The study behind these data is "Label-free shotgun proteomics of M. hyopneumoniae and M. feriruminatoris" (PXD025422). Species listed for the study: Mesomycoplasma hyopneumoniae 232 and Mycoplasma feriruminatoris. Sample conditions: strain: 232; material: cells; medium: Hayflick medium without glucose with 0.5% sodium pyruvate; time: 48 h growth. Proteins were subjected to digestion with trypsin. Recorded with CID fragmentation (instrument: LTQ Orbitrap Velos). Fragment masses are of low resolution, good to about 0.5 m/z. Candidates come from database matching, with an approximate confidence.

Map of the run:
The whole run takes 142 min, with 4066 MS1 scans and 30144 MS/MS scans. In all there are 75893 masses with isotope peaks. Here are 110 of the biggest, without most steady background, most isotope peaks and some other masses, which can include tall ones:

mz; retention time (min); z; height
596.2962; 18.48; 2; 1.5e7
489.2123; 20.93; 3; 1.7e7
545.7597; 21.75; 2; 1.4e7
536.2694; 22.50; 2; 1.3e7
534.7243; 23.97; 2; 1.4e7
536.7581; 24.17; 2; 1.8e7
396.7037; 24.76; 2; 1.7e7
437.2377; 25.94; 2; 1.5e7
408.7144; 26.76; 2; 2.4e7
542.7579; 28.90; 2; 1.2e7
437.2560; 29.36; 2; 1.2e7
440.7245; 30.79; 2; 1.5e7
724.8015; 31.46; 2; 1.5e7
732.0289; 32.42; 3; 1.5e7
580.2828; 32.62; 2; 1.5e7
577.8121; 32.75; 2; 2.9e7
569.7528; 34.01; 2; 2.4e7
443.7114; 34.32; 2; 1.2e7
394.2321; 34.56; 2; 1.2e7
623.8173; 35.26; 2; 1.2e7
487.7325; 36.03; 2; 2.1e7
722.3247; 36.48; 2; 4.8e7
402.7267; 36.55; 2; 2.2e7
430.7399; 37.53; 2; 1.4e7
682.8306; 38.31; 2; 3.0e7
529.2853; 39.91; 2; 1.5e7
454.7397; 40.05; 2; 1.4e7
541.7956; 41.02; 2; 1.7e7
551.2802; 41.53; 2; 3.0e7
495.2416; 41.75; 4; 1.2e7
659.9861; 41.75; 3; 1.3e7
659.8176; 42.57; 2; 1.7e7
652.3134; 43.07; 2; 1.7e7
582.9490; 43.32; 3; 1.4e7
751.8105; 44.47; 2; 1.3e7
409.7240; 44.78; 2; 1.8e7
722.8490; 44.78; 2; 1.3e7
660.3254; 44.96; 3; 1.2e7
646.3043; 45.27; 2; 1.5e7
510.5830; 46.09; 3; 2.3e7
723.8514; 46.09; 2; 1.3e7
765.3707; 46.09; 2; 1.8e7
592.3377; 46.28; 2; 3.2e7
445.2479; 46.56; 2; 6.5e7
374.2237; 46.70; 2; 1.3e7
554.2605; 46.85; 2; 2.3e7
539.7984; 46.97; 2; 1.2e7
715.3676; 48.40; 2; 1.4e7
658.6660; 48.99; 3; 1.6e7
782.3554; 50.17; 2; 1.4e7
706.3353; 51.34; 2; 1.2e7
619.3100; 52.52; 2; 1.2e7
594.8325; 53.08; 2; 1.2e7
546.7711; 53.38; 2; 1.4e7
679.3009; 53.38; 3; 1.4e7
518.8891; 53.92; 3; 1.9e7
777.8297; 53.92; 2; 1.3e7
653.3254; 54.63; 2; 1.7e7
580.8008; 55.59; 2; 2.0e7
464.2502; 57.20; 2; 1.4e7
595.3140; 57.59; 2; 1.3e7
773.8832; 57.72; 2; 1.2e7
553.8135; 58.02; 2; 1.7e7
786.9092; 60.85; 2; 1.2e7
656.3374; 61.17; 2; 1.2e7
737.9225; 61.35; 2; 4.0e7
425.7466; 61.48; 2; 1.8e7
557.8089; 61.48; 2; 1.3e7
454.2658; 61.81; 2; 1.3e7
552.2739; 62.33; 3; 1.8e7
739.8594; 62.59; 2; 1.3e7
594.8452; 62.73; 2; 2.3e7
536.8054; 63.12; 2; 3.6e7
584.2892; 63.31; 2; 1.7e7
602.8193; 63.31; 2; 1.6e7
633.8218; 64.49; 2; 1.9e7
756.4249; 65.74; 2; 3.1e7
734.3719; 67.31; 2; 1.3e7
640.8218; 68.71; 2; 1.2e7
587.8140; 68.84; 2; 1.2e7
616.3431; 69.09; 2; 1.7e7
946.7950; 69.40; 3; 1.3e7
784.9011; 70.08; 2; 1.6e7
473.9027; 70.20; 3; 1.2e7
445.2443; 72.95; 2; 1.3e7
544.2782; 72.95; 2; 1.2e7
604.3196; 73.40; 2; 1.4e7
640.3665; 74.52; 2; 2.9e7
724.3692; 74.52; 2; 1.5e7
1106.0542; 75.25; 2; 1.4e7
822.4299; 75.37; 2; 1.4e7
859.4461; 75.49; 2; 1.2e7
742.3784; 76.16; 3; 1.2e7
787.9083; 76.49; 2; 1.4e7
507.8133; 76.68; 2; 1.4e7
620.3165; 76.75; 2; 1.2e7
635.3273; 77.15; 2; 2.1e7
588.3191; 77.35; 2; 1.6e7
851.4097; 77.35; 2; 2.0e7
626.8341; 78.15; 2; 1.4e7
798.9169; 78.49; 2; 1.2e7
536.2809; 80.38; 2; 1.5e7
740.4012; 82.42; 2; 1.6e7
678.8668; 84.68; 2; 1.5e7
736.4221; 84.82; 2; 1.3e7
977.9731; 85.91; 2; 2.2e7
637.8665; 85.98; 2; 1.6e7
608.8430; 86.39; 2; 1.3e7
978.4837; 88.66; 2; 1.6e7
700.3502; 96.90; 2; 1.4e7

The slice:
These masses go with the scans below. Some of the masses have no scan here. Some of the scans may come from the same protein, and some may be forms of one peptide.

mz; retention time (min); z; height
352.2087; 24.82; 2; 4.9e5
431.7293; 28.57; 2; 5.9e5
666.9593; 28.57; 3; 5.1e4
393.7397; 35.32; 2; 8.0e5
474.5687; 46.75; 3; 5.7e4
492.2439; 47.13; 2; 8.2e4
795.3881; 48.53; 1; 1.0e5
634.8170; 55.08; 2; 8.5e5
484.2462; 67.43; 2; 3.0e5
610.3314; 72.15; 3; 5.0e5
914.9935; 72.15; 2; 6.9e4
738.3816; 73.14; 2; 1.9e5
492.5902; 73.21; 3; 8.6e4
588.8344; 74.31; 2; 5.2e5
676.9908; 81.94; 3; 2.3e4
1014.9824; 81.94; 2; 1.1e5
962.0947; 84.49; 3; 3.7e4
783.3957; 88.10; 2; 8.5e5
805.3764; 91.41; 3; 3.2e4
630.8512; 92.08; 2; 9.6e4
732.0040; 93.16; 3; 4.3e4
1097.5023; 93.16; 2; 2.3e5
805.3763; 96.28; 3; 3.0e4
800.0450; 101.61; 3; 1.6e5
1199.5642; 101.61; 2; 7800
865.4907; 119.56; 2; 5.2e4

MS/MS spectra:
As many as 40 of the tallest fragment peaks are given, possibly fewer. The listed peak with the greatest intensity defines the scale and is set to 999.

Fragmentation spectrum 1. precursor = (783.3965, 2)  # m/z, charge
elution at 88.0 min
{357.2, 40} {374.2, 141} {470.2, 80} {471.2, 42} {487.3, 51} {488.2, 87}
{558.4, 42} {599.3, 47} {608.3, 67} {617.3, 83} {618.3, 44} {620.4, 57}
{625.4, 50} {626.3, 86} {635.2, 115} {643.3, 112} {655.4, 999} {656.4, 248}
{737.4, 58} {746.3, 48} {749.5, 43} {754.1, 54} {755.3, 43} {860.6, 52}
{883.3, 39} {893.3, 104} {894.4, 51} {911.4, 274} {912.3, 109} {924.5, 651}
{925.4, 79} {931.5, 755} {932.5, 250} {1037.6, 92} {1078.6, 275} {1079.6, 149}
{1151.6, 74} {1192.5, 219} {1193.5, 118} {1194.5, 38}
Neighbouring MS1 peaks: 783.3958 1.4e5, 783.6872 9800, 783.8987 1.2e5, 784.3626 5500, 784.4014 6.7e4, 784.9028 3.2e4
Fragment matches: 374.2 -> y3 +NLK; 487.3 -> y4 +I; 558.4 -> y5 +A; 655.4 -> y6 +P; 931.5 -> y8 +FE; 1078.6 -> y9 +F; 488.2 -> b5; 635.2 -> b6 +F; 911.4 -> b8 +FE; 1192.5 -> b11 +PAI; 357.2 -> y3-NH3; 470.2 -> b5-H2O; 617.3 -> b6-H2O; 893.3 -> b8-H2O; 883.3 -> a8; 656.4 -> y6 M+1; 912.3 -> b8 M+1; 932.5 -> y8 M+1; 1079.6 -> y9 M+1; 1193.5 -> b11 M+1
Call: GVSDEFFEPAINLK
Assignment confidence: confident, 99%

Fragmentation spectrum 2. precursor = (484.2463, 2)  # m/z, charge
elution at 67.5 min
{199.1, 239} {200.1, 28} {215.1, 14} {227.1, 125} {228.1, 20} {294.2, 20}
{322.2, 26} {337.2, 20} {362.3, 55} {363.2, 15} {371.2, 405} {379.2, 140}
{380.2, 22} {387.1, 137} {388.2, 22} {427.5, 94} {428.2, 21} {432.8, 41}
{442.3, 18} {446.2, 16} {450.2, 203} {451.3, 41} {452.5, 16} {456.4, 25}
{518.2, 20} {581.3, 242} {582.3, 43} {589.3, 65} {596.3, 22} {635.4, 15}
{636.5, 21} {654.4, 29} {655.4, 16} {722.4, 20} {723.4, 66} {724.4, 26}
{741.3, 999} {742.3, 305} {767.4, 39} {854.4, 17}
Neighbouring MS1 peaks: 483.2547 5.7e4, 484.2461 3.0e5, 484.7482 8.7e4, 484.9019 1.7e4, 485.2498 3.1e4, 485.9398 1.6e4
Fragment matches: 322.2 -> y2 +FR; 379.2 -> y3 +G; 450.2 -> y4 +A; 581.3 -> y5 +M; 741.3 -> y6 +C[+57.0215]; 371.2 -> y6^2+; 427.5 -> y7^2+ +I; 227.1 -> b2 +LI; 387.1 -> b3 +C[+57.0215]; 518.2 -> b4 +M; 589.3 -> b5 +A; 199.1 -> a2; 380.2 -> y3 M+1; 388.2 -> b3 M+1; 451.3 -> y4 M+1; 582.3 -> y5 M+1; 742.3 -> y6 M+1
Call: LIC[+57.0215]MAGFR
Assignment confidence: confident, 99%

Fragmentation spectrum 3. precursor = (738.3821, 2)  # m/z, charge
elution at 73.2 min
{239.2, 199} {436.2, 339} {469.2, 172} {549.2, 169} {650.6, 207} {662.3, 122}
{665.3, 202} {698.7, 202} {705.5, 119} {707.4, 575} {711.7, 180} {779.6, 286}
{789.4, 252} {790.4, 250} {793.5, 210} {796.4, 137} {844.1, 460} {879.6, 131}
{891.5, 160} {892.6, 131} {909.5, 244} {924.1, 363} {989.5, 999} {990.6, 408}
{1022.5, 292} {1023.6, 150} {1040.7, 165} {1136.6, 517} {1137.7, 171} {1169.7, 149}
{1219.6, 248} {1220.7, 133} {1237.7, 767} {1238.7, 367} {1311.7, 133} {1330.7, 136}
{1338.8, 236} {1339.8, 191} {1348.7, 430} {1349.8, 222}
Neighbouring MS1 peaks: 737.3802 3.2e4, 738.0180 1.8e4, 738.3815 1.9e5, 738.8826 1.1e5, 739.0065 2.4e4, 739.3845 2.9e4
Fragment matches: 436.2 -> y4; 549.2 -> y5 +I; 662.3 -> y6 +L; 793.5 -> y7 +M; 989.5 -> y9 +PV; 1136.6 -> y10 +F; 1237.7 -> y11 +T; 1338.8 -> y12 +T; 239.2 -> b2 +HT; 1040.7 -> b9; 1219.6 -> y11-H2O; 469.2 -> b4-H2O; 665.3 -> b6-H2O; 796.4 -> b7-H2O; 909.5 -> b8-H2O; 1022.5 -> b9-H2O; 1311.7 -> b12-H2O; 990.6 -> y9 M+1; 1023.6 -> b9-H2O M+1; 1137.7 -> y10 M+1; 1220.7 -> y11-H2O M+1; 1238.7 -> y11 M+1; 1339.8 -> y12 M+1
Call: HTTFPVMLISSDK
Assignment confidence: confident, 99%

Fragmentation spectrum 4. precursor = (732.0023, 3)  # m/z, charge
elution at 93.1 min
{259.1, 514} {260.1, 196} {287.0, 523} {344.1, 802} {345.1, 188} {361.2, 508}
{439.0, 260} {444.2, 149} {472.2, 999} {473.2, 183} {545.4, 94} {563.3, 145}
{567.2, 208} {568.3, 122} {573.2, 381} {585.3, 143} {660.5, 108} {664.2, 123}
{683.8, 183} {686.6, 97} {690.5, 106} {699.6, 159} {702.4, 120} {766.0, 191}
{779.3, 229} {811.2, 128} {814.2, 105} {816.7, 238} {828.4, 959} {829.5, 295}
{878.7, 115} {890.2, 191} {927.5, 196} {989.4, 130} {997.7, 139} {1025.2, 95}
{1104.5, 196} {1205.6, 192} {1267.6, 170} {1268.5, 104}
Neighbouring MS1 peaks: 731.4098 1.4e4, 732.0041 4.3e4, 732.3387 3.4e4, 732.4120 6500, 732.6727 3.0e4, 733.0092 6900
Fragment matches: 567.2 -> y4; 828.4 -> y6 +NF; 927.5 -> y7 +V; 1205.6 -> y9 +DY; 766.0 -> y12^2+ +DPI; 816.7 -> y13^2+ +T; 890.2 -> y14^2+ +F; 997.7 -> y16^2+ +NT; 563.3 -> b5; 664.2 -> b6 +T; 779.3 -> b7 +D; 439.0 -> b8^2+ +P; 989.4 -> b9 +I; 1104.5 -> b10 +D; 1267.6 -> b11 +Y; 683.8 -> b12^2+ +V; 878.7 -> b15^2+ +NFQ; 287.0 -> a3; 829.5 -> y6 M+1; 1268.5 -> b11 M+1
Call: AENTFTDPIDYVNFQYEK
Assignment confidence: confident, 99%

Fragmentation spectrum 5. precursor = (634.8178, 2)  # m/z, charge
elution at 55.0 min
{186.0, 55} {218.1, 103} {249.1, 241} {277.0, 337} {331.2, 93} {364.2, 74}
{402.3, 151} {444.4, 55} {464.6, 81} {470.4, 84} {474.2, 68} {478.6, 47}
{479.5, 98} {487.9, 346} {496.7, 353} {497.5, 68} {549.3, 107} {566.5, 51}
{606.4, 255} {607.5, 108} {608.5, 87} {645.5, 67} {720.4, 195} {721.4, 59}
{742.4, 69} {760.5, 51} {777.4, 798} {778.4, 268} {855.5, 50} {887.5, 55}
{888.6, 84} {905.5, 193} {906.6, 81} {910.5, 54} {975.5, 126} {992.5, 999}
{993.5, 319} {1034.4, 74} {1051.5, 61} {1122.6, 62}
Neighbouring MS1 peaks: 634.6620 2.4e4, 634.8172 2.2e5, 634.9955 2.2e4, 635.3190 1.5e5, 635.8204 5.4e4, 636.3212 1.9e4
Fragment matches: 218.1 -> y2 +AK; 331.2 -> y3 +L; 402.3 -> y4 +A; 606.4 -> y6 +GF; 720.4 -> y7 +N; 777.4 -> y8 +G; 905.5 -> y9 +Q; 992.5 -> y10 +S; 496.7 -> y10^2+; 277.0 -> b2 +FE; 364.2 -> b3 +S; 1051.5 -> b10; 1122.6 -> b11 +A; 760.5 -> y8-NH3; 887.5 -> y9-H2O; 975.5 -> y10-NH3; 487.9 -> y10-H2O^2+; 474.2 -> b4-H2O; 1034.4 -> b10-NH3; 249.1 -> a2; 910.5 -> a9; 549.3 -> y5 or b5; 607.5 -> y6 M+1; 721.4 -> y7 M+1; 778.4 -> y8 M+1; 906.6 -> y9 M+1; 993.5 -> y10 M+1
Call: FESQGNGFALAK
Assignment confidence: confident, 99%

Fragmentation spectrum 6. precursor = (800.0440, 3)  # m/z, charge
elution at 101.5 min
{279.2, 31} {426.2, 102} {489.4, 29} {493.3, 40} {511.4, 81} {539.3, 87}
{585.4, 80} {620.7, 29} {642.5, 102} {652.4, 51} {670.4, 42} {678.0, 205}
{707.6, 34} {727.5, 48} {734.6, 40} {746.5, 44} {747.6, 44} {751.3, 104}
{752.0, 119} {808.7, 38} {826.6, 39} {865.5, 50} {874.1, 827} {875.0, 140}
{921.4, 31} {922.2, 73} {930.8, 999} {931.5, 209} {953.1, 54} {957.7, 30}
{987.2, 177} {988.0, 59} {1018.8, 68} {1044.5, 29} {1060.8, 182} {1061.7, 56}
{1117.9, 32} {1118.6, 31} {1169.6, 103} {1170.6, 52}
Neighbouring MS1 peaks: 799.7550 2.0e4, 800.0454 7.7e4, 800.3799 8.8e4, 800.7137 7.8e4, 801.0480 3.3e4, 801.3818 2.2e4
Fragment matches: 670.4 -> y6; 727.5 -> y7 +G; 826.6 -> y8 +V; 1169.6 -> y11 +PDM; 585.4 -> y11^2+; 642.5 -> y12^2+ +N; 678.0 -> y13^2+ +A; 751.3 -> y14^2+ +F; 808.7 -> y15^2+ +N; 874.1 -> y16^2+ +M; 930.8 -> y17^2+ +I; 987.2 -> y18^2+ +I; 1060.8 -> y19^2+ +F; 279.2 -> b2 +YD; 426.2 -> b3 +F; 539.3 -> b4 +I; 1044.5 -> b8; 1170.6 -> y11 M+1
Call: YDFIIMNFANPDMVGHTGDLK
Assignment confidence: confident, 99%

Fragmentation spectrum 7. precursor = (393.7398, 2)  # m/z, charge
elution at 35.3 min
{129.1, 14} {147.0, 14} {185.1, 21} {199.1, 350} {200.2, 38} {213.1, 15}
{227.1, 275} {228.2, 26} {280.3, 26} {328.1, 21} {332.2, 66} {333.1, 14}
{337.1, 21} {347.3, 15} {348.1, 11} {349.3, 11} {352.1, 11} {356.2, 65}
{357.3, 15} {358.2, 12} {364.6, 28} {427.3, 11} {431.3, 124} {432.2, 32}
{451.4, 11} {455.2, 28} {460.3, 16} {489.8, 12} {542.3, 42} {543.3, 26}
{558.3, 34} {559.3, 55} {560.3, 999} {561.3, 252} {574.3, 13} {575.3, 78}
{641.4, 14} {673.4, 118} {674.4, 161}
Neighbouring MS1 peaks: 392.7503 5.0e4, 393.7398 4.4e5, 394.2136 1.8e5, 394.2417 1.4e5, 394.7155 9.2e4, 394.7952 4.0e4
Fragment matches: 147.0 -> y1 +K; 332.2 -> y3 +GQ; 431.3 -> y4 +V; 560.3 -> y5 +E; 673.4 -> y6 +L; 337.1 -> y6^2+; 227.1 -> b2 +LL; 356.2 -> b3 +E; 455.2 -> b4 +V; 542.3 -> y5-H2O; 199.1 -> a2; 357.3 -> b3 M+1; 432.2 -> y4 M+1; 561.3 -> y5 M+1
Call: LLEVGQK
Assignment confidence: confident, 99%

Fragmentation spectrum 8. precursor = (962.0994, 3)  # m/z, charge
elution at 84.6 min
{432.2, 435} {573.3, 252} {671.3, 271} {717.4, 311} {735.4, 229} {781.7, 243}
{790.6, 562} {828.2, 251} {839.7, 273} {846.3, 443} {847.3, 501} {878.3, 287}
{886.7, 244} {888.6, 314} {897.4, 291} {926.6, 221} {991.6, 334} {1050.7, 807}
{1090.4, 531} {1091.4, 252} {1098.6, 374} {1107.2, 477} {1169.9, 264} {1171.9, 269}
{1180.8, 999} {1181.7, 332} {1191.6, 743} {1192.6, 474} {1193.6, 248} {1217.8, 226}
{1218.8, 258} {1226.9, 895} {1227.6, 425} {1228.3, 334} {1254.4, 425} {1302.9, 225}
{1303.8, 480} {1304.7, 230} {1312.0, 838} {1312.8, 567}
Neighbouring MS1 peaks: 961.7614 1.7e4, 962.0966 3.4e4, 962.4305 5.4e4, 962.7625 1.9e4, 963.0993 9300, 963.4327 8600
Fragment matches: 432.2 -> y4; 846.3 -> y8; 1090.4 -> y10 +ED; 1191.6 -> y11 +T; 1050.7 -> y20^2+; 1107.2 -> y21^2+ +I; 1180.8 -> y22^2+ +F; 1254.4 -> y23^2+ +F; 1312.0 -> y24^2+ +D; 671.3 -> b5; 790.6 -> b14^2+; 847.3 -> b15^2+ +L; 897.4 -> b16^2+ +T; 1169.9 -> b21^2+; 1226.9 -> b22^2+ +N; 717.4 -> y13^2+ or y7; 1091.4 -> y10 M+1; 1192.6 -> y11 M+1
Call: NFDFFITADHGNAELTEDENGNPSTK via the M+1 peak
Assignment confidence: likely, 75%
Runners-up: NFDFFITADHGN[+0.9840]AELTEDENGNPSTK (unlikely, 10%); another sequence or form (unlikely, 15%)
A deamidated peptide is hard to tell from a heavier isotope of the unmodified one.

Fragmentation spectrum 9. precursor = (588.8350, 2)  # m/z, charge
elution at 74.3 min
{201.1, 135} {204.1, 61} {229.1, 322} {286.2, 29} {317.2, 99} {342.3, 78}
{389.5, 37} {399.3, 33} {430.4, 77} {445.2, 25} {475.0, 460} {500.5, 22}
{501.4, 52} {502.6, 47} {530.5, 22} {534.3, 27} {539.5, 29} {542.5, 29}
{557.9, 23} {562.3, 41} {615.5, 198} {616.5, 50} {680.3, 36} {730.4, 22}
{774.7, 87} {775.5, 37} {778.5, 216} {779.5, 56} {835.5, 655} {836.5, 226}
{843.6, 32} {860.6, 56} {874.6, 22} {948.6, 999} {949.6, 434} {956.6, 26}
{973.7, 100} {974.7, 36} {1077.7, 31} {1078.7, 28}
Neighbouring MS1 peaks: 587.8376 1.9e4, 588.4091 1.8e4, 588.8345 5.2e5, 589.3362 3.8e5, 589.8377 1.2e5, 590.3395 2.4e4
Fragment matches: 204.1 -> y2 +GK; 317.2 -> y3 +L; 430.4 -> y4 +L; 501.4 -> y5 +A; 615.5 -> y6 +N; 778.5 -> y7 +Y; 835.5 -> y8 +G; 948.6 -> y9 +L; 475.0 -> y9^2+; 1077.7 -> y10 +E; 539.5 -> y10^2+; 229.1 -> b2 +VE; 342.3 -> b3 +L; 399.3 -> b4 +G; 562.3 -> b5 +Y; 860.6 -> b8 +NAL; 973.7 -> b9 +L; 730.4 -> b7-NH3; 843.6 -> b8-NH3; 956.6 -> b9-NH3; 201.1 -> a2; 616.5 -> y6 M+1; 779.5 -> y7 M+1; 836.5 -> y8 M+1; 949.6 -> y9 M+1; 974.7 -> b9 M+1
Call: VELGYNALLGK
Assignment confidence: confident, 99%

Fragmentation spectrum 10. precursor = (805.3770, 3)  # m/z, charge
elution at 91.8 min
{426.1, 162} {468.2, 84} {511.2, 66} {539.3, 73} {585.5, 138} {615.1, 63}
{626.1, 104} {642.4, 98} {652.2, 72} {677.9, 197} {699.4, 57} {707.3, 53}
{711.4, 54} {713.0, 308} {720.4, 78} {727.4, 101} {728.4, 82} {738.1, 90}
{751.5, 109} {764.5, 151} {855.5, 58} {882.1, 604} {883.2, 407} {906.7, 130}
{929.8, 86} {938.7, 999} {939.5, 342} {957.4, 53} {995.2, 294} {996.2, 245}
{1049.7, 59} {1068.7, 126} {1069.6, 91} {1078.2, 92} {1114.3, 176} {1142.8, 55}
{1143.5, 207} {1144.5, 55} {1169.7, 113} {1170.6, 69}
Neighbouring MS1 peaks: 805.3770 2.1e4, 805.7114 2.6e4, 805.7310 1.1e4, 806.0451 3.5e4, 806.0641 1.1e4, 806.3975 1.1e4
Against scan 6, this peptide measures about 16.00 Da heavier. Shared peaks include scan 6's b3, b4, y7, y11, y11^2+, y12^2+, y13^2+ and y14^2+. Shifted by that mass, divided by the ion's charge: that scan's y16^2+ to 882.1, y17^2+ to 938.7, y18^2+ to 995.2, y19^2+ to 1068.7.
Fragment matches: 727.4 -> y7; 957.4 -> y9 +MV; 1169.7 -> y11 +PD; 585.5 -> y11^2+; 642.4 -> y12^2+ +N; 677.9 -> y13^2+ +A; 751.5 -> y14^2+ +F; 882.1 -> y16^2+ +M[+15.9949]N; 938.7 -> y17^2+ +I; 626.1 -> y17^3+; 995.2 -> y18^2+ +I; 1068.7 -> y19^2+ +F; 713.0 -> y19^3+; 426.1 -> b3 +YDF; 539.3 -> b4 +I; 1078.2 -> b19^2+; 720.4 -> b12-H2O^2+; 511.2 -> a4; 1170.6 -> y11 M+1
Call: YDFIIM[+15.9949]NFANPDMVGHTGDLK
Assignment confidence: confident, 99%

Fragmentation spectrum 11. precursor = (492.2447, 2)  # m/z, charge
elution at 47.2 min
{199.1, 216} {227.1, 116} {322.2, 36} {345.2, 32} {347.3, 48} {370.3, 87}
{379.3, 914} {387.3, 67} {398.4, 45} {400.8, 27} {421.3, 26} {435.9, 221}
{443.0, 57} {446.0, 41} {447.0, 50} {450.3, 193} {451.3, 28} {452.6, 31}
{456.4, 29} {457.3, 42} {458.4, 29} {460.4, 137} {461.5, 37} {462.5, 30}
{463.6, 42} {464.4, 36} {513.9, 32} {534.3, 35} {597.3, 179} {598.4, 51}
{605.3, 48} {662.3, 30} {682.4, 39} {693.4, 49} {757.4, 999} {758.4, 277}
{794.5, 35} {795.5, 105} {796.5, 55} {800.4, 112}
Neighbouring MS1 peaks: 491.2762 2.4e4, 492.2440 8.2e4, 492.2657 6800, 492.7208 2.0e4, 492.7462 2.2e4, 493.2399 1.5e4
Compared with scan 2, this peptide measures about 16.00 Da heavier. Shared peaks include that scan's b2, b3, y2, y3 and y4. Moved by the same mass, divided by the ion's charge: scan 2's b4 to 534.3, b5 to 605.3, y5 to 597.3, y6 to 757.4, y7^2+ to 435.9.
Fragment matches: 322.2 -> y2 +FR; 379.3 -> y3 +G; 450.3 -> y4 +A; 597.3 -> y5 +M[+15.9949]; 757.4 -> y6 +C[+57.0215]; 435.9 -> y7^2+ +I; 227.1 -> b2 +LI; 387.3 -> b3 +C[+57.0215]; 534.3 -> b4 +M[+15.9949]; 605.3 -> b5 +A; 662.3 -> b6 +G; 199.1 -> a2; 451.3 -> y4 M+1; 598.4 -> y5 M+1; 758.4 -> y6 M+1
Call: LIC[+57.0215]M[+15.9949]AGFR
Assignment confidence: confident, 99%

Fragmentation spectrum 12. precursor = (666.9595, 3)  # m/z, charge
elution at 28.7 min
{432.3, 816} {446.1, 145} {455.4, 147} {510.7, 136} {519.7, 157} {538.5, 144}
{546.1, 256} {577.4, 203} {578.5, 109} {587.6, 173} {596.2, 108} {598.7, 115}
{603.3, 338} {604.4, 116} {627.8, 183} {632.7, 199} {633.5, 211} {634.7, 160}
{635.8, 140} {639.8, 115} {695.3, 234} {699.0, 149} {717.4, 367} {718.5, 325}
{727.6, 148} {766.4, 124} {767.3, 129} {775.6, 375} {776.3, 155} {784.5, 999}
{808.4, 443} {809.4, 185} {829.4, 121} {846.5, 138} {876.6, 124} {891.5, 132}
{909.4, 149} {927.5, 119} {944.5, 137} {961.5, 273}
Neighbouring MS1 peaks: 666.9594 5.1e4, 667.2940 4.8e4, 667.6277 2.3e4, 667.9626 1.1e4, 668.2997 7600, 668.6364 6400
Fragment matches: 432.3 -> y4; 603.3 -> y6 +GN; 717.4 -> y7 +N; 846.5 -> y8 +E; 961.5 -> y9 +D; 596.2 -> y11^2+ +TE; 695.3 -> b7; 808.4 -> b8 +L; 909.4 -> b9 +T; 455.4 -> b9^2+; 519.7 -> b10^2+ +E; 577.4 -> b11^2+ +D; 699.0 -> b13^2+ +EN; 727.6 -> b14^2+ +G; 784.5 -> b15^2+ +N; 876.6 -> b17^2+ +PS; 944.5 -> y9-NH3; 829.4 -> y8-NH3 or y16-H2O^2+; 604.4 -> y6 M+1; 809.4 -> b8 M+1
Call: ADHGNAELTEDENGNPSTK
Assignment confidence: confident, 99%

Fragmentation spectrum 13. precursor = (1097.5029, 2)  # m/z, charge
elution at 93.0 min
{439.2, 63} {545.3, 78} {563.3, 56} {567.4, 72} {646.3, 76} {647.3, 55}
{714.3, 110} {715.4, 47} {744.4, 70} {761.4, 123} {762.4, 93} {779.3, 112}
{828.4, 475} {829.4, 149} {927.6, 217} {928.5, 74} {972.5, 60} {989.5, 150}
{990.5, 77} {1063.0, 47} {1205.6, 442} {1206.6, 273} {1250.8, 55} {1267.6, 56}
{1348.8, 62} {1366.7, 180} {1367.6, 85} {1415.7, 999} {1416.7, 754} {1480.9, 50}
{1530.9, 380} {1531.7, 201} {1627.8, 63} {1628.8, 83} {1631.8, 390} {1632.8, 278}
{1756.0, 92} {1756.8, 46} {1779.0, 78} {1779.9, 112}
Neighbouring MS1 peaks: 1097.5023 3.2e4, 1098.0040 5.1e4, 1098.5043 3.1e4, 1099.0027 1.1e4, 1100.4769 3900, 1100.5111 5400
Same neutral mass as scan 4, in a different charge state and at about the same time. The peaks in common include scan 4's b5, b7, b9, b11, y4, y6, y7 and y9.
Fragment matches: 439.2 -> y3 +YEK; 567.4 -> y4 +Q; 714.3 -> y5 +F; 828.4 -> y6 +N; 927.6 -> y7 +V; 1205.6 -> y9 +DY; 1415.7 -> y11 +PI; 1530.9 -> y12 +D; 1631.8 -> y13 +T; 1779.0 -> y14 +F; 563.3 -> b5; 779.3 -> b7 +TD; 989.5 -> b9 +PI; 1267.6 -> b11 +DY; 1366.7 -> b12 +V; 1480.9 -> b13 +N; 1627.8 -> b14 +F; 1756.0 -> b15 +Q; 545.3 -> b5-H2O; 646.3 -> b6-H2O; 761.4 -> b7-H2O; 972.5 -> b9-NH3; 1348.8 -> b12-H2O; 715.4 -> y5 M+1; 829.4 -> y6 M+1; 928.5 -> y7 M+1; 990.5 -> b9 M+1; 1206.6 -> y9 M+1; 1367.6 -> b12 M+1; 1416.7 -> y11 M+1; 1531.7 -> y12 M+1; 1632.8 -> y13 M+1; 1756.8 -> b15 M+1
Call: AENTFTDPIDYVNFQYEK
Assignment confidence: confident, 99%

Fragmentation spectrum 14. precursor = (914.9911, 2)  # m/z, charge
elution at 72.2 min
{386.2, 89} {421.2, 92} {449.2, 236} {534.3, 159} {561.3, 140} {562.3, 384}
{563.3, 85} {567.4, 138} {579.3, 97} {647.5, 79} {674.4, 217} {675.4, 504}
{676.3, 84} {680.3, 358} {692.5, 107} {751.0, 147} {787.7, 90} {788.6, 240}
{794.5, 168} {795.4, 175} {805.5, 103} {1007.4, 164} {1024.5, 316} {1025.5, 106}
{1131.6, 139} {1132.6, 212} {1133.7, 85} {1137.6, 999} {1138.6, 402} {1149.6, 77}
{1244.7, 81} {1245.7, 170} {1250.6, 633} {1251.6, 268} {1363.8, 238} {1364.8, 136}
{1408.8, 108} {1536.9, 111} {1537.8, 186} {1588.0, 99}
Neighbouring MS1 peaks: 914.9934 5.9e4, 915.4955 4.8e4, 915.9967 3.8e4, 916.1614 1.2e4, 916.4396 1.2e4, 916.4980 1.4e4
Fragment matches: 567.4 -> y4; 680.3 -> y5 +L; 795.4 -> y6 +D; 1024.5 -> y8 +QT; 1137.6 -> y9 +L; 1250.6 -> y10 +I; 1363.8 -> y11 +L; 751.0 -> y12^2+ +H; 1588.0 -> y13 +S; 794.5 -> y13^2+; 579.3 -> b5; 692.5 -> b6 +I; 805.5 -> b7 +L; 1149.6 -> b10 +QTD; 386.2 -> y3-H2O; 1007.4 -> y8-NH3; 449.2 -> b4-NH3; 561.3 -> b5-H2O; 562.3 -> b5-NH3; 674.4 -> b6-H2O; 675.4 -> b6-NH3; 1131.6 -> b10-H2O; 1132.6 -> b10-NH3; 1244.7 -> b11-H2O; 1245.7 -> b11-NH3; 1408.8 -> b12-NH3; 1537.8 -> b13-NH3; 563.3 -> b5-NH3 M+1; 676.3 -> b6-NH3 M+1; 1025.5 -> y8 M+1; 1133.7 -> b10-NH3 M+1; 1138.6 -> y9 M+1; 1251.6 -> y10 M+1; 1364.8 -> y11 M+1
Call: QLSHLILQTDLYEQK
Assignment confidence: confident, 99%

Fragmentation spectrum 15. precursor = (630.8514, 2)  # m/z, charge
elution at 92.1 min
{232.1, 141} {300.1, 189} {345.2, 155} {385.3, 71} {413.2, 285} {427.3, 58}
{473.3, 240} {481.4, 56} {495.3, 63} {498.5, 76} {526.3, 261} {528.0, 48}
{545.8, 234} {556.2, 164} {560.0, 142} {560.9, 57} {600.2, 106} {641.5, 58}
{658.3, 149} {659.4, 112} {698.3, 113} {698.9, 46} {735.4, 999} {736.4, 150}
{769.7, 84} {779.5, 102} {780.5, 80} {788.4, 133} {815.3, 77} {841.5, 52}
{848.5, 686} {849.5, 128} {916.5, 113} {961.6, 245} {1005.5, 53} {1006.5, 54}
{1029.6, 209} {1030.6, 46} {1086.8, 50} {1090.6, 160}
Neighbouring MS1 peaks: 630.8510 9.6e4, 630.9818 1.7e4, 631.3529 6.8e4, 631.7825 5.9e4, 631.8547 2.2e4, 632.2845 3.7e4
Fragment matches: 232.1 -> y2 +GR; 345.2 -> y3 +I; 473.3 -> y4 +Q; 735.4 -> y6 +DF; 848.5 -> y7 +L; 961.6 -> y8 +I; 481.4 -> y8^2+; 1090.6 -> y9 +E; 545.8 -> y9^2+; 300.1 -> b3 +AVE; 413.2 -> b4 +I; 526.3 -> b5 +L; 641.5 -> b6 +D; 788.4 -> b7 +F; 916.5 -> b8 +Q; 1029.6 -> b9 +I; 1086.8 -> b10 +G; 385.3 -> a4; 736.4 -> y6 M+1; 849.5 -> y7 M+1; 1030.6 -> b9 M+1
Call: AVEILDFQIGR
Assignment confidence: confident, 99%

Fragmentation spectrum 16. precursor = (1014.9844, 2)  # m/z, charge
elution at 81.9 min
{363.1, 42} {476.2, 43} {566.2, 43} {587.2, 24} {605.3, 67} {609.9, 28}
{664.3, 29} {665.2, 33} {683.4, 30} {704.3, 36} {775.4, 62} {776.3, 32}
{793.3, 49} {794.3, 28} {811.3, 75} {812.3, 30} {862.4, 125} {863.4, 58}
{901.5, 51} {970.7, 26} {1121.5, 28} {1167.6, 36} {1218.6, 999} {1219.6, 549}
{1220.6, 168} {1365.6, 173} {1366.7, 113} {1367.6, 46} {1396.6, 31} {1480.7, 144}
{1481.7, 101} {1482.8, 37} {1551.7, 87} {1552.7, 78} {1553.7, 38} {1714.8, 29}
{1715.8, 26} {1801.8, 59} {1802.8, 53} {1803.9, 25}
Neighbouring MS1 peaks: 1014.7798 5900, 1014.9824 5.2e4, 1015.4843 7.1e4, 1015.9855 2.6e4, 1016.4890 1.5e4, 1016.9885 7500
Fragment matches: 363.1 -> y3 +TDK; 476.2 -> y4 +I; 605.3 -> y5 +E; 704.3 -> y6 +V; 775.4 -> y7 +A; 862.4 -> y8 +S; 1121.5 -> y10 +QM; 1218.6 -> y11 +P; 609.9 -> y11^2+; 1365.6 -> y12 +F; 683.4 -> y12^2+; 1480.7 -> y13 +D; 1551.7 -> y14 +A; 1714.8 -> y15 +Y; 1801.8 -> y16 +S; 901.5 -> y16^2+; 664.3 -> b6; 811.3 -> b7 +F; 1167.6 -> b10 +PQM; 587.2 -> y5-H2O; 793.3 -> b7-H2O; 1396.6 -> a13; 812.3 -> b7 M+1; 863.4 -> y8 M+1; 1219.6 -> y11 M+1; 1366.7 -> y12 M+1; 1481.7 -> y13 M+1; 1552.7 -> y14 M+1; 1715.8 -> y15 M+1; 1802.8 -> y16 M+1
Call: VQSYADFPQMSAVEITDK
Assignment confidence: confident, 99%

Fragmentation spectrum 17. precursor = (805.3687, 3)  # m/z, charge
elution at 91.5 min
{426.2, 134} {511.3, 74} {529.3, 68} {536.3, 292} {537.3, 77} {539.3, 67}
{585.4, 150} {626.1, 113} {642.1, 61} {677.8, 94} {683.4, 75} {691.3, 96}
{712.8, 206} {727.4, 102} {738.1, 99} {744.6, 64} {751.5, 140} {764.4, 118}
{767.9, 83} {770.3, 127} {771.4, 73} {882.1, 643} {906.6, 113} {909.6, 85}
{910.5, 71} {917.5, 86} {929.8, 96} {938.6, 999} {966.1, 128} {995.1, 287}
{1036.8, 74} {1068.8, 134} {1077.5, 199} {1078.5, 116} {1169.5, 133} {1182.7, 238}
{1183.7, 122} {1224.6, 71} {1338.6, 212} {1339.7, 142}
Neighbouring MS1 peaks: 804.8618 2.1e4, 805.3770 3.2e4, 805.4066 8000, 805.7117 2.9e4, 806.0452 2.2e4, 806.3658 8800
Same precursor as scan 10 and at about the same time. Shared peaks include scan 10's y13^2+, y14^2+, y16^2+, y17^2+, y17^3+, y18^2+, y19^2+ and y19^3+.
Fragment matches: 727.4 -> y7; 1169.5 -> y11; 585.4 -> y11^2+; 677.8 -> y13^2+ +AN; 751.5 -> y14^2+ +F; 882.1 -> y16^2+ +M[+15.9949]N; 938.6 -> y17^2+ +I; 626.1 -> y17^3+; 995.1 -> y18^2+ +I; 1068.8 -> y19^2+ +F; 712.8 -> y19^3+; 426.2 -> b3 +YDF; 539.3 -> b4 +I; 511.3 -> a4
Call: YDFIIM[+15.9949]NFANPDMVGHTGDLK
Assignment confidence: probable, 90%

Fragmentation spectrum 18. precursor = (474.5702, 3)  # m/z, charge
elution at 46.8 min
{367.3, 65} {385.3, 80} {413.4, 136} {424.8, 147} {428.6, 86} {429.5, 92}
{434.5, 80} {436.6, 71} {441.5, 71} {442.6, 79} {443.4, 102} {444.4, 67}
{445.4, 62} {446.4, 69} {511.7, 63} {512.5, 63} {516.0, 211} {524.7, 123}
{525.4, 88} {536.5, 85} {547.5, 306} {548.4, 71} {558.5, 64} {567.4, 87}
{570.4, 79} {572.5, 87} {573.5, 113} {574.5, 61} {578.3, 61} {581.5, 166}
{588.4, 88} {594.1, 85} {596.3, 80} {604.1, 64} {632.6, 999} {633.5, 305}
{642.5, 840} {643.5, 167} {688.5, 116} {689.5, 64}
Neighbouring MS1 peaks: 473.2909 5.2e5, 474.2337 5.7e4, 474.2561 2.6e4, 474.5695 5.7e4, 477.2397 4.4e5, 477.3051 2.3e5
Fragment matches: 573.5 -> y5; 688.5 -> y6 +D; 413.4 -> y7^2+ +H; 536.5 -> y9^2+ +MD; 594.1 -> y10^2+ +D; 642.5 -> y11^2+ +P; 596.3 -> b5; 367.3 -> b6^2+ +H; 424.8 -> b7^2+ +D; 524.7 -> b9^2+ +SL; 581.5 -> b10^2+ +I; 578.3 -> b5-H2O; 516.0 -> b9-H2O^2+; 572.5 -> b10-H2O^2+; 689.5 -> y6 M+1
Call: HPDMDHDSLIIK via the M+1 peak
Assignment confidence: confident, 99%

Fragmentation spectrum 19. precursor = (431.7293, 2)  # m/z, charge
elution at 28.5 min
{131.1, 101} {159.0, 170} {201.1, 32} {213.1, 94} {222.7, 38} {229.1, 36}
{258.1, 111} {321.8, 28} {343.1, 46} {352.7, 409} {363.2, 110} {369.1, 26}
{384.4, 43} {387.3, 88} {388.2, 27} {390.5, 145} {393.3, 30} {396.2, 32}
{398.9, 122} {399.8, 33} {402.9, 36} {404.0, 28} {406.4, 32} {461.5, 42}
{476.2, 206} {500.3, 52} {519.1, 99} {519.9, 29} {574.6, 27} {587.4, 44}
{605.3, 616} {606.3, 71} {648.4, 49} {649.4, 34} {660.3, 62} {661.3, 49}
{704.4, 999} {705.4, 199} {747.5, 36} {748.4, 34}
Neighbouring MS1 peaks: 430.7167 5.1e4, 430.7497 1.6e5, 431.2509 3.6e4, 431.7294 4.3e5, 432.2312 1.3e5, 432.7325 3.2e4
Relative to scan 16, this peptide measures about 1166.51 Da lighter. Recurring here: that scan's y3, y4, y5 and y6.
Fragment matches: 363.2 -> y3 +TDK; 476.2 -> y4 +I; 605.3 -> y5 +E; 704.4 -> y6 +V; 352.7 -> y6^2+; 159.0 -> b2 +SA; 258.1 -> b3 +V; 387.3 -> b4 +E; 500.3 -> b5 +I; 587.4 -> y5-H2O; 369.1 -> b4-H2O; 131.1 -> a2; 606.3 -> y5 M+1; 705.4 -> y6 M+1
Call: SAVEITDK
Assignment confidence: confident, 99%

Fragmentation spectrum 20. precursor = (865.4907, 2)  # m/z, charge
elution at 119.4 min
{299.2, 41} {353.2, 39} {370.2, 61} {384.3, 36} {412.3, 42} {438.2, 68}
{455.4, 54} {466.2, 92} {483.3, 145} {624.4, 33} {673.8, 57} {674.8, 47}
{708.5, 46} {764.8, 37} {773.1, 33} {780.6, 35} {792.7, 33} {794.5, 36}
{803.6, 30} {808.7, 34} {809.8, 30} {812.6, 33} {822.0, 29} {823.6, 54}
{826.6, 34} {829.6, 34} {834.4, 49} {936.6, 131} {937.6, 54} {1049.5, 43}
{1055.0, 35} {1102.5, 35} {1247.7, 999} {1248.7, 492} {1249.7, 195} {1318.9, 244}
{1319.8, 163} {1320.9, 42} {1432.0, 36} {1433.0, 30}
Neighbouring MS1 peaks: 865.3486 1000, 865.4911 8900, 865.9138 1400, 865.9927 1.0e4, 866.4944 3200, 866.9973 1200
Fragment matches: 708.5 -> y6; 823.6 -> y7 +D; 936.6 -> y8 +L; 1049.5 -> y9 +I; 1247.7 -> y11 +PT; 624.4 -> y11^2+; 1318.9 -> y12 +A; 1432.0 -> y13 +I; 299.2 -> b3 +LAN; 412.3 -> b4 +I; 483.3 -> b5 +A; 794.5 -> b8 +PTI; 466.2 -> b5-NH3; 384.3 -> a4; 455.4 -> a5; 937.6 -> y8 M+1; 1248.7 -> y11 M+1; 1319.8 -> y12 M+1; 1433.0 -> y13 M+1
Call: LANIAPTILDYLGLDK
Assignment confidence: confident, 99%

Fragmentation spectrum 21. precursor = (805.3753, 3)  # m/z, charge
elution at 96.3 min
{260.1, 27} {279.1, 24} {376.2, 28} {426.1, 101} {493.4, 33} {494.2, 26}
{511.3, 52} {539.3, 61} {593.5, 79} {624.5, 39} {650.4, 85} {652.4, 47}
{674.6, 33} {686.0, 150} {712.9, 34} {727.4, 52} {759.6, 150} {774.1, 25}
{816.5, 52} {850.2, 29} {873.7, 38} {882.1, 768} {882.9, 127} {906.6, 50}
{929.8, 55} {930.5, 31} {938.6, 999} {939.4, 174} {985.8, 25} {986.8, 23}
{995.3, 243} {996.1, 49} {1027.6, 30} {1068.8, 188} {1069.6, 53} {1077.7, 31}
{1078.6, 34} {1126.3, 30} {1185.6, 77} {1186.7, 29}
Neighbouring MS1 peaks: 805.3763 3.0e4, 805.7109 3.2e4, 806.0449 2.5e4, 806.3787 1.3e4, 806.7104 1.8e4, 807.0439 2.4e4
The same precursor as scan 10, but 5 min later. A modification may sit on another residue here, which would move the fragments between the two sites. Shared peaks include scan 10's b3, b4, y7, y16^2+, y17^2+, y18^2+ and y19^2+.
Fragment matches: 260.1 -> y2 +LK; 727.4 -> y7; 1185.6 -> y11; 593.5 -> y11^2+; 650.4 -> y12^2+ +N; 686.0 -> y13^2+ +A; 759.6 -> y14^2+ +F; 816.5 -> y15^2+ +N; 882.1 -> y16^2+ +M; 938.6 -> y17^2+ +I; 995.3 -> y18^2+ +I; 1068.8 -> y19^2+ +F; 279.1 -> b2 +YD; 426.1 -> b3 +F; 539.3 -> b4 +I; 511.3 -> a4; 1186.7 -> y11 M+1
Call: YDFIIMNFANPDM[+15.9949]VGHTGDLK
Assignment confidence: confident, 99%

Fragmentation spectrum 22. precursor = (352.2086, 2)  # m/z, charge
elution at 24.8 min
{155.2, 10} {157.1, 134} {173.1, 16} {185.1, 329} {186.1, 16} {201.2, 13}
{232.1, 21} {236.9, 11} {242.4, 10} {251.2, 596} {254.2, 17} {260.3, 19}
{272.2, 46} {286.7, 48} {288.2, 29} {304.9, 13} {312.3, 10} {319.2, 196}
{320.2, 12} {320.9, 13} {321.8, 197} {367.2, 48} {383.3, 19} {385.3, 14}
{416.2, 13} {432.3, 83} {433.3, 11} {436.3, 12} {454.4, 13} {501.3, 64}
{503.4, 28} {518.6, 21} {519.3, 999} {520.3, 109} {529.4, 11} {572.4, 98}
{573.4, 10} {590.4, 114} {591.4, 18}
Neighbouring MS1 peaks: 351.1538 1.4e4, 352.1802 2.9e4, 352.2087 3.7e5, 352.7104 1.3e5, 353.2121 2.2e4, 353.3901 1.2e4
Fragment matches: 232.1 -> y2 +GR; 319.2 -> y3 +S; 432.3 -> y4 +I; 519.3 -> y5 +S; 590.4 -> y6 +A; 185.1 -> b2 +IA; 272.2 -> b3 +S; 251.2 -> y5-H2O^2+; 572.4 -> y6-H2O; 286.7 -> y6-H2O^2+; 367.2 -> b4-H2O; 157.1 -> a2 or y1-H2O; 433.3 -> y4 M+1; 520.3 -> y5 M+1; 573.4 -> y6-H2O M+1; 591.4 -> y6 M+1
Call: IASISGR
Assignment confidence: confident, 99%

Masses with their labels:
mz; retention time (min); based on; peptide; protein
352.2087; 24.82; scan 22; IASISGR; gpmI
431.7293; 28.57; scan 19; SAVEITDK; gpmI
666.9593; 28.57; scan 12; ADHGNAELTEDENGNPSTK; gpmI
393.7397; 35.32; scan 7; LLEVGQK; gpmI
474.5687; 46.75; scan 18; HPDMDHDSLIIK via the M+1 peak; gpmI
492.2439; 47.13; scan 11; LIC[+57.0215]M[+15.9949]AGFR; gpmI
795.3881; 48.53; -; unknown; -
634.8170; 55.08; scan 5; FESQGNGFALAK; gpmI
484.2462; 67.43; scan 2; LIC[+57.0215]MAGFR; gpmI
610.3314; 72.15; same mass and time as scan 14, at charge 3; QLSHLILQTDLYEQK; gpmI
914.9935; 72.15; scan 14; QLSHLILQTDLYEQK; gpmI
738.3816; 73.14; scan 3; HTTFPVMLISSDK; gpmI
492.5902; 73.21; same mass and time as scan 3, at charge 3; HTTFPVMLISSDK; gpmI
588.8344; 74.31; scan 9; VELGYNALLGK; gpmI
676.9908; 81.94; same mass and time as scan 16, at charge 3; VQSYADFPQMSAVEITDK; gpmI
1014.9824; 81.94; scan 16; VQSYADFPQMSAVEITDK; gpmI
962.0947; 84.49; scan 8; NFDFFITADHGNAELTEDENGNPSTK via the M+1 peak (uncertain); gpmI
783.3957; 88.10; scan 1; GVSDEFFEPAINLK; gpmI
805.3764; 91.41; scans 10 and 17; YDFIIM[+15.9949]NFANPDMVGHTGDLK; gpmI
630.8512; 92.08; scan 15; AVEILDFQIGR; gpmI
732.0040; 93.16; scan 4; AENTFTDPIDYVNFQYEK; gpmI
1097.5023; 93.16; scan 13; AENTFTDPIDYVNFQYEK; gpmI
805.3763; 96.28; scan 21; YDFIIMNFANPDM[+15.9949]VGHTGDLK; gpmI
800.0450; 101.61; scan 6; YDFIIMNFANPDMVGHTGDLK; gpmI
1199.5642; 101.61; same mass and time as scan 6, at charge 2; YDFIIMNFANPDMVGHTGDLK; gpmI
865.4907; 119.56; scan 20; LANIAPTILDYLGLDK; gpmI

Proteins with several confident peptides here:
- Scans 1, 2, 3, 4, 5, 6, 7, 8, 9, 10, 11, 12, 13, 14, 15, 16, 17, 18, 19, 20, 21 and 22: 17 peptides of 2,3-bisphosphoglycerate-independent phosphoglycerate mutase (gpmI, Q5ZZU2, Mesomycoplasma hyopneumoniae). These scans cover residues 24-35, 185-191, 204-246, 271-285, 322-329, 367-412, 417-427, 436-474 and 483-510 of its 512 residues.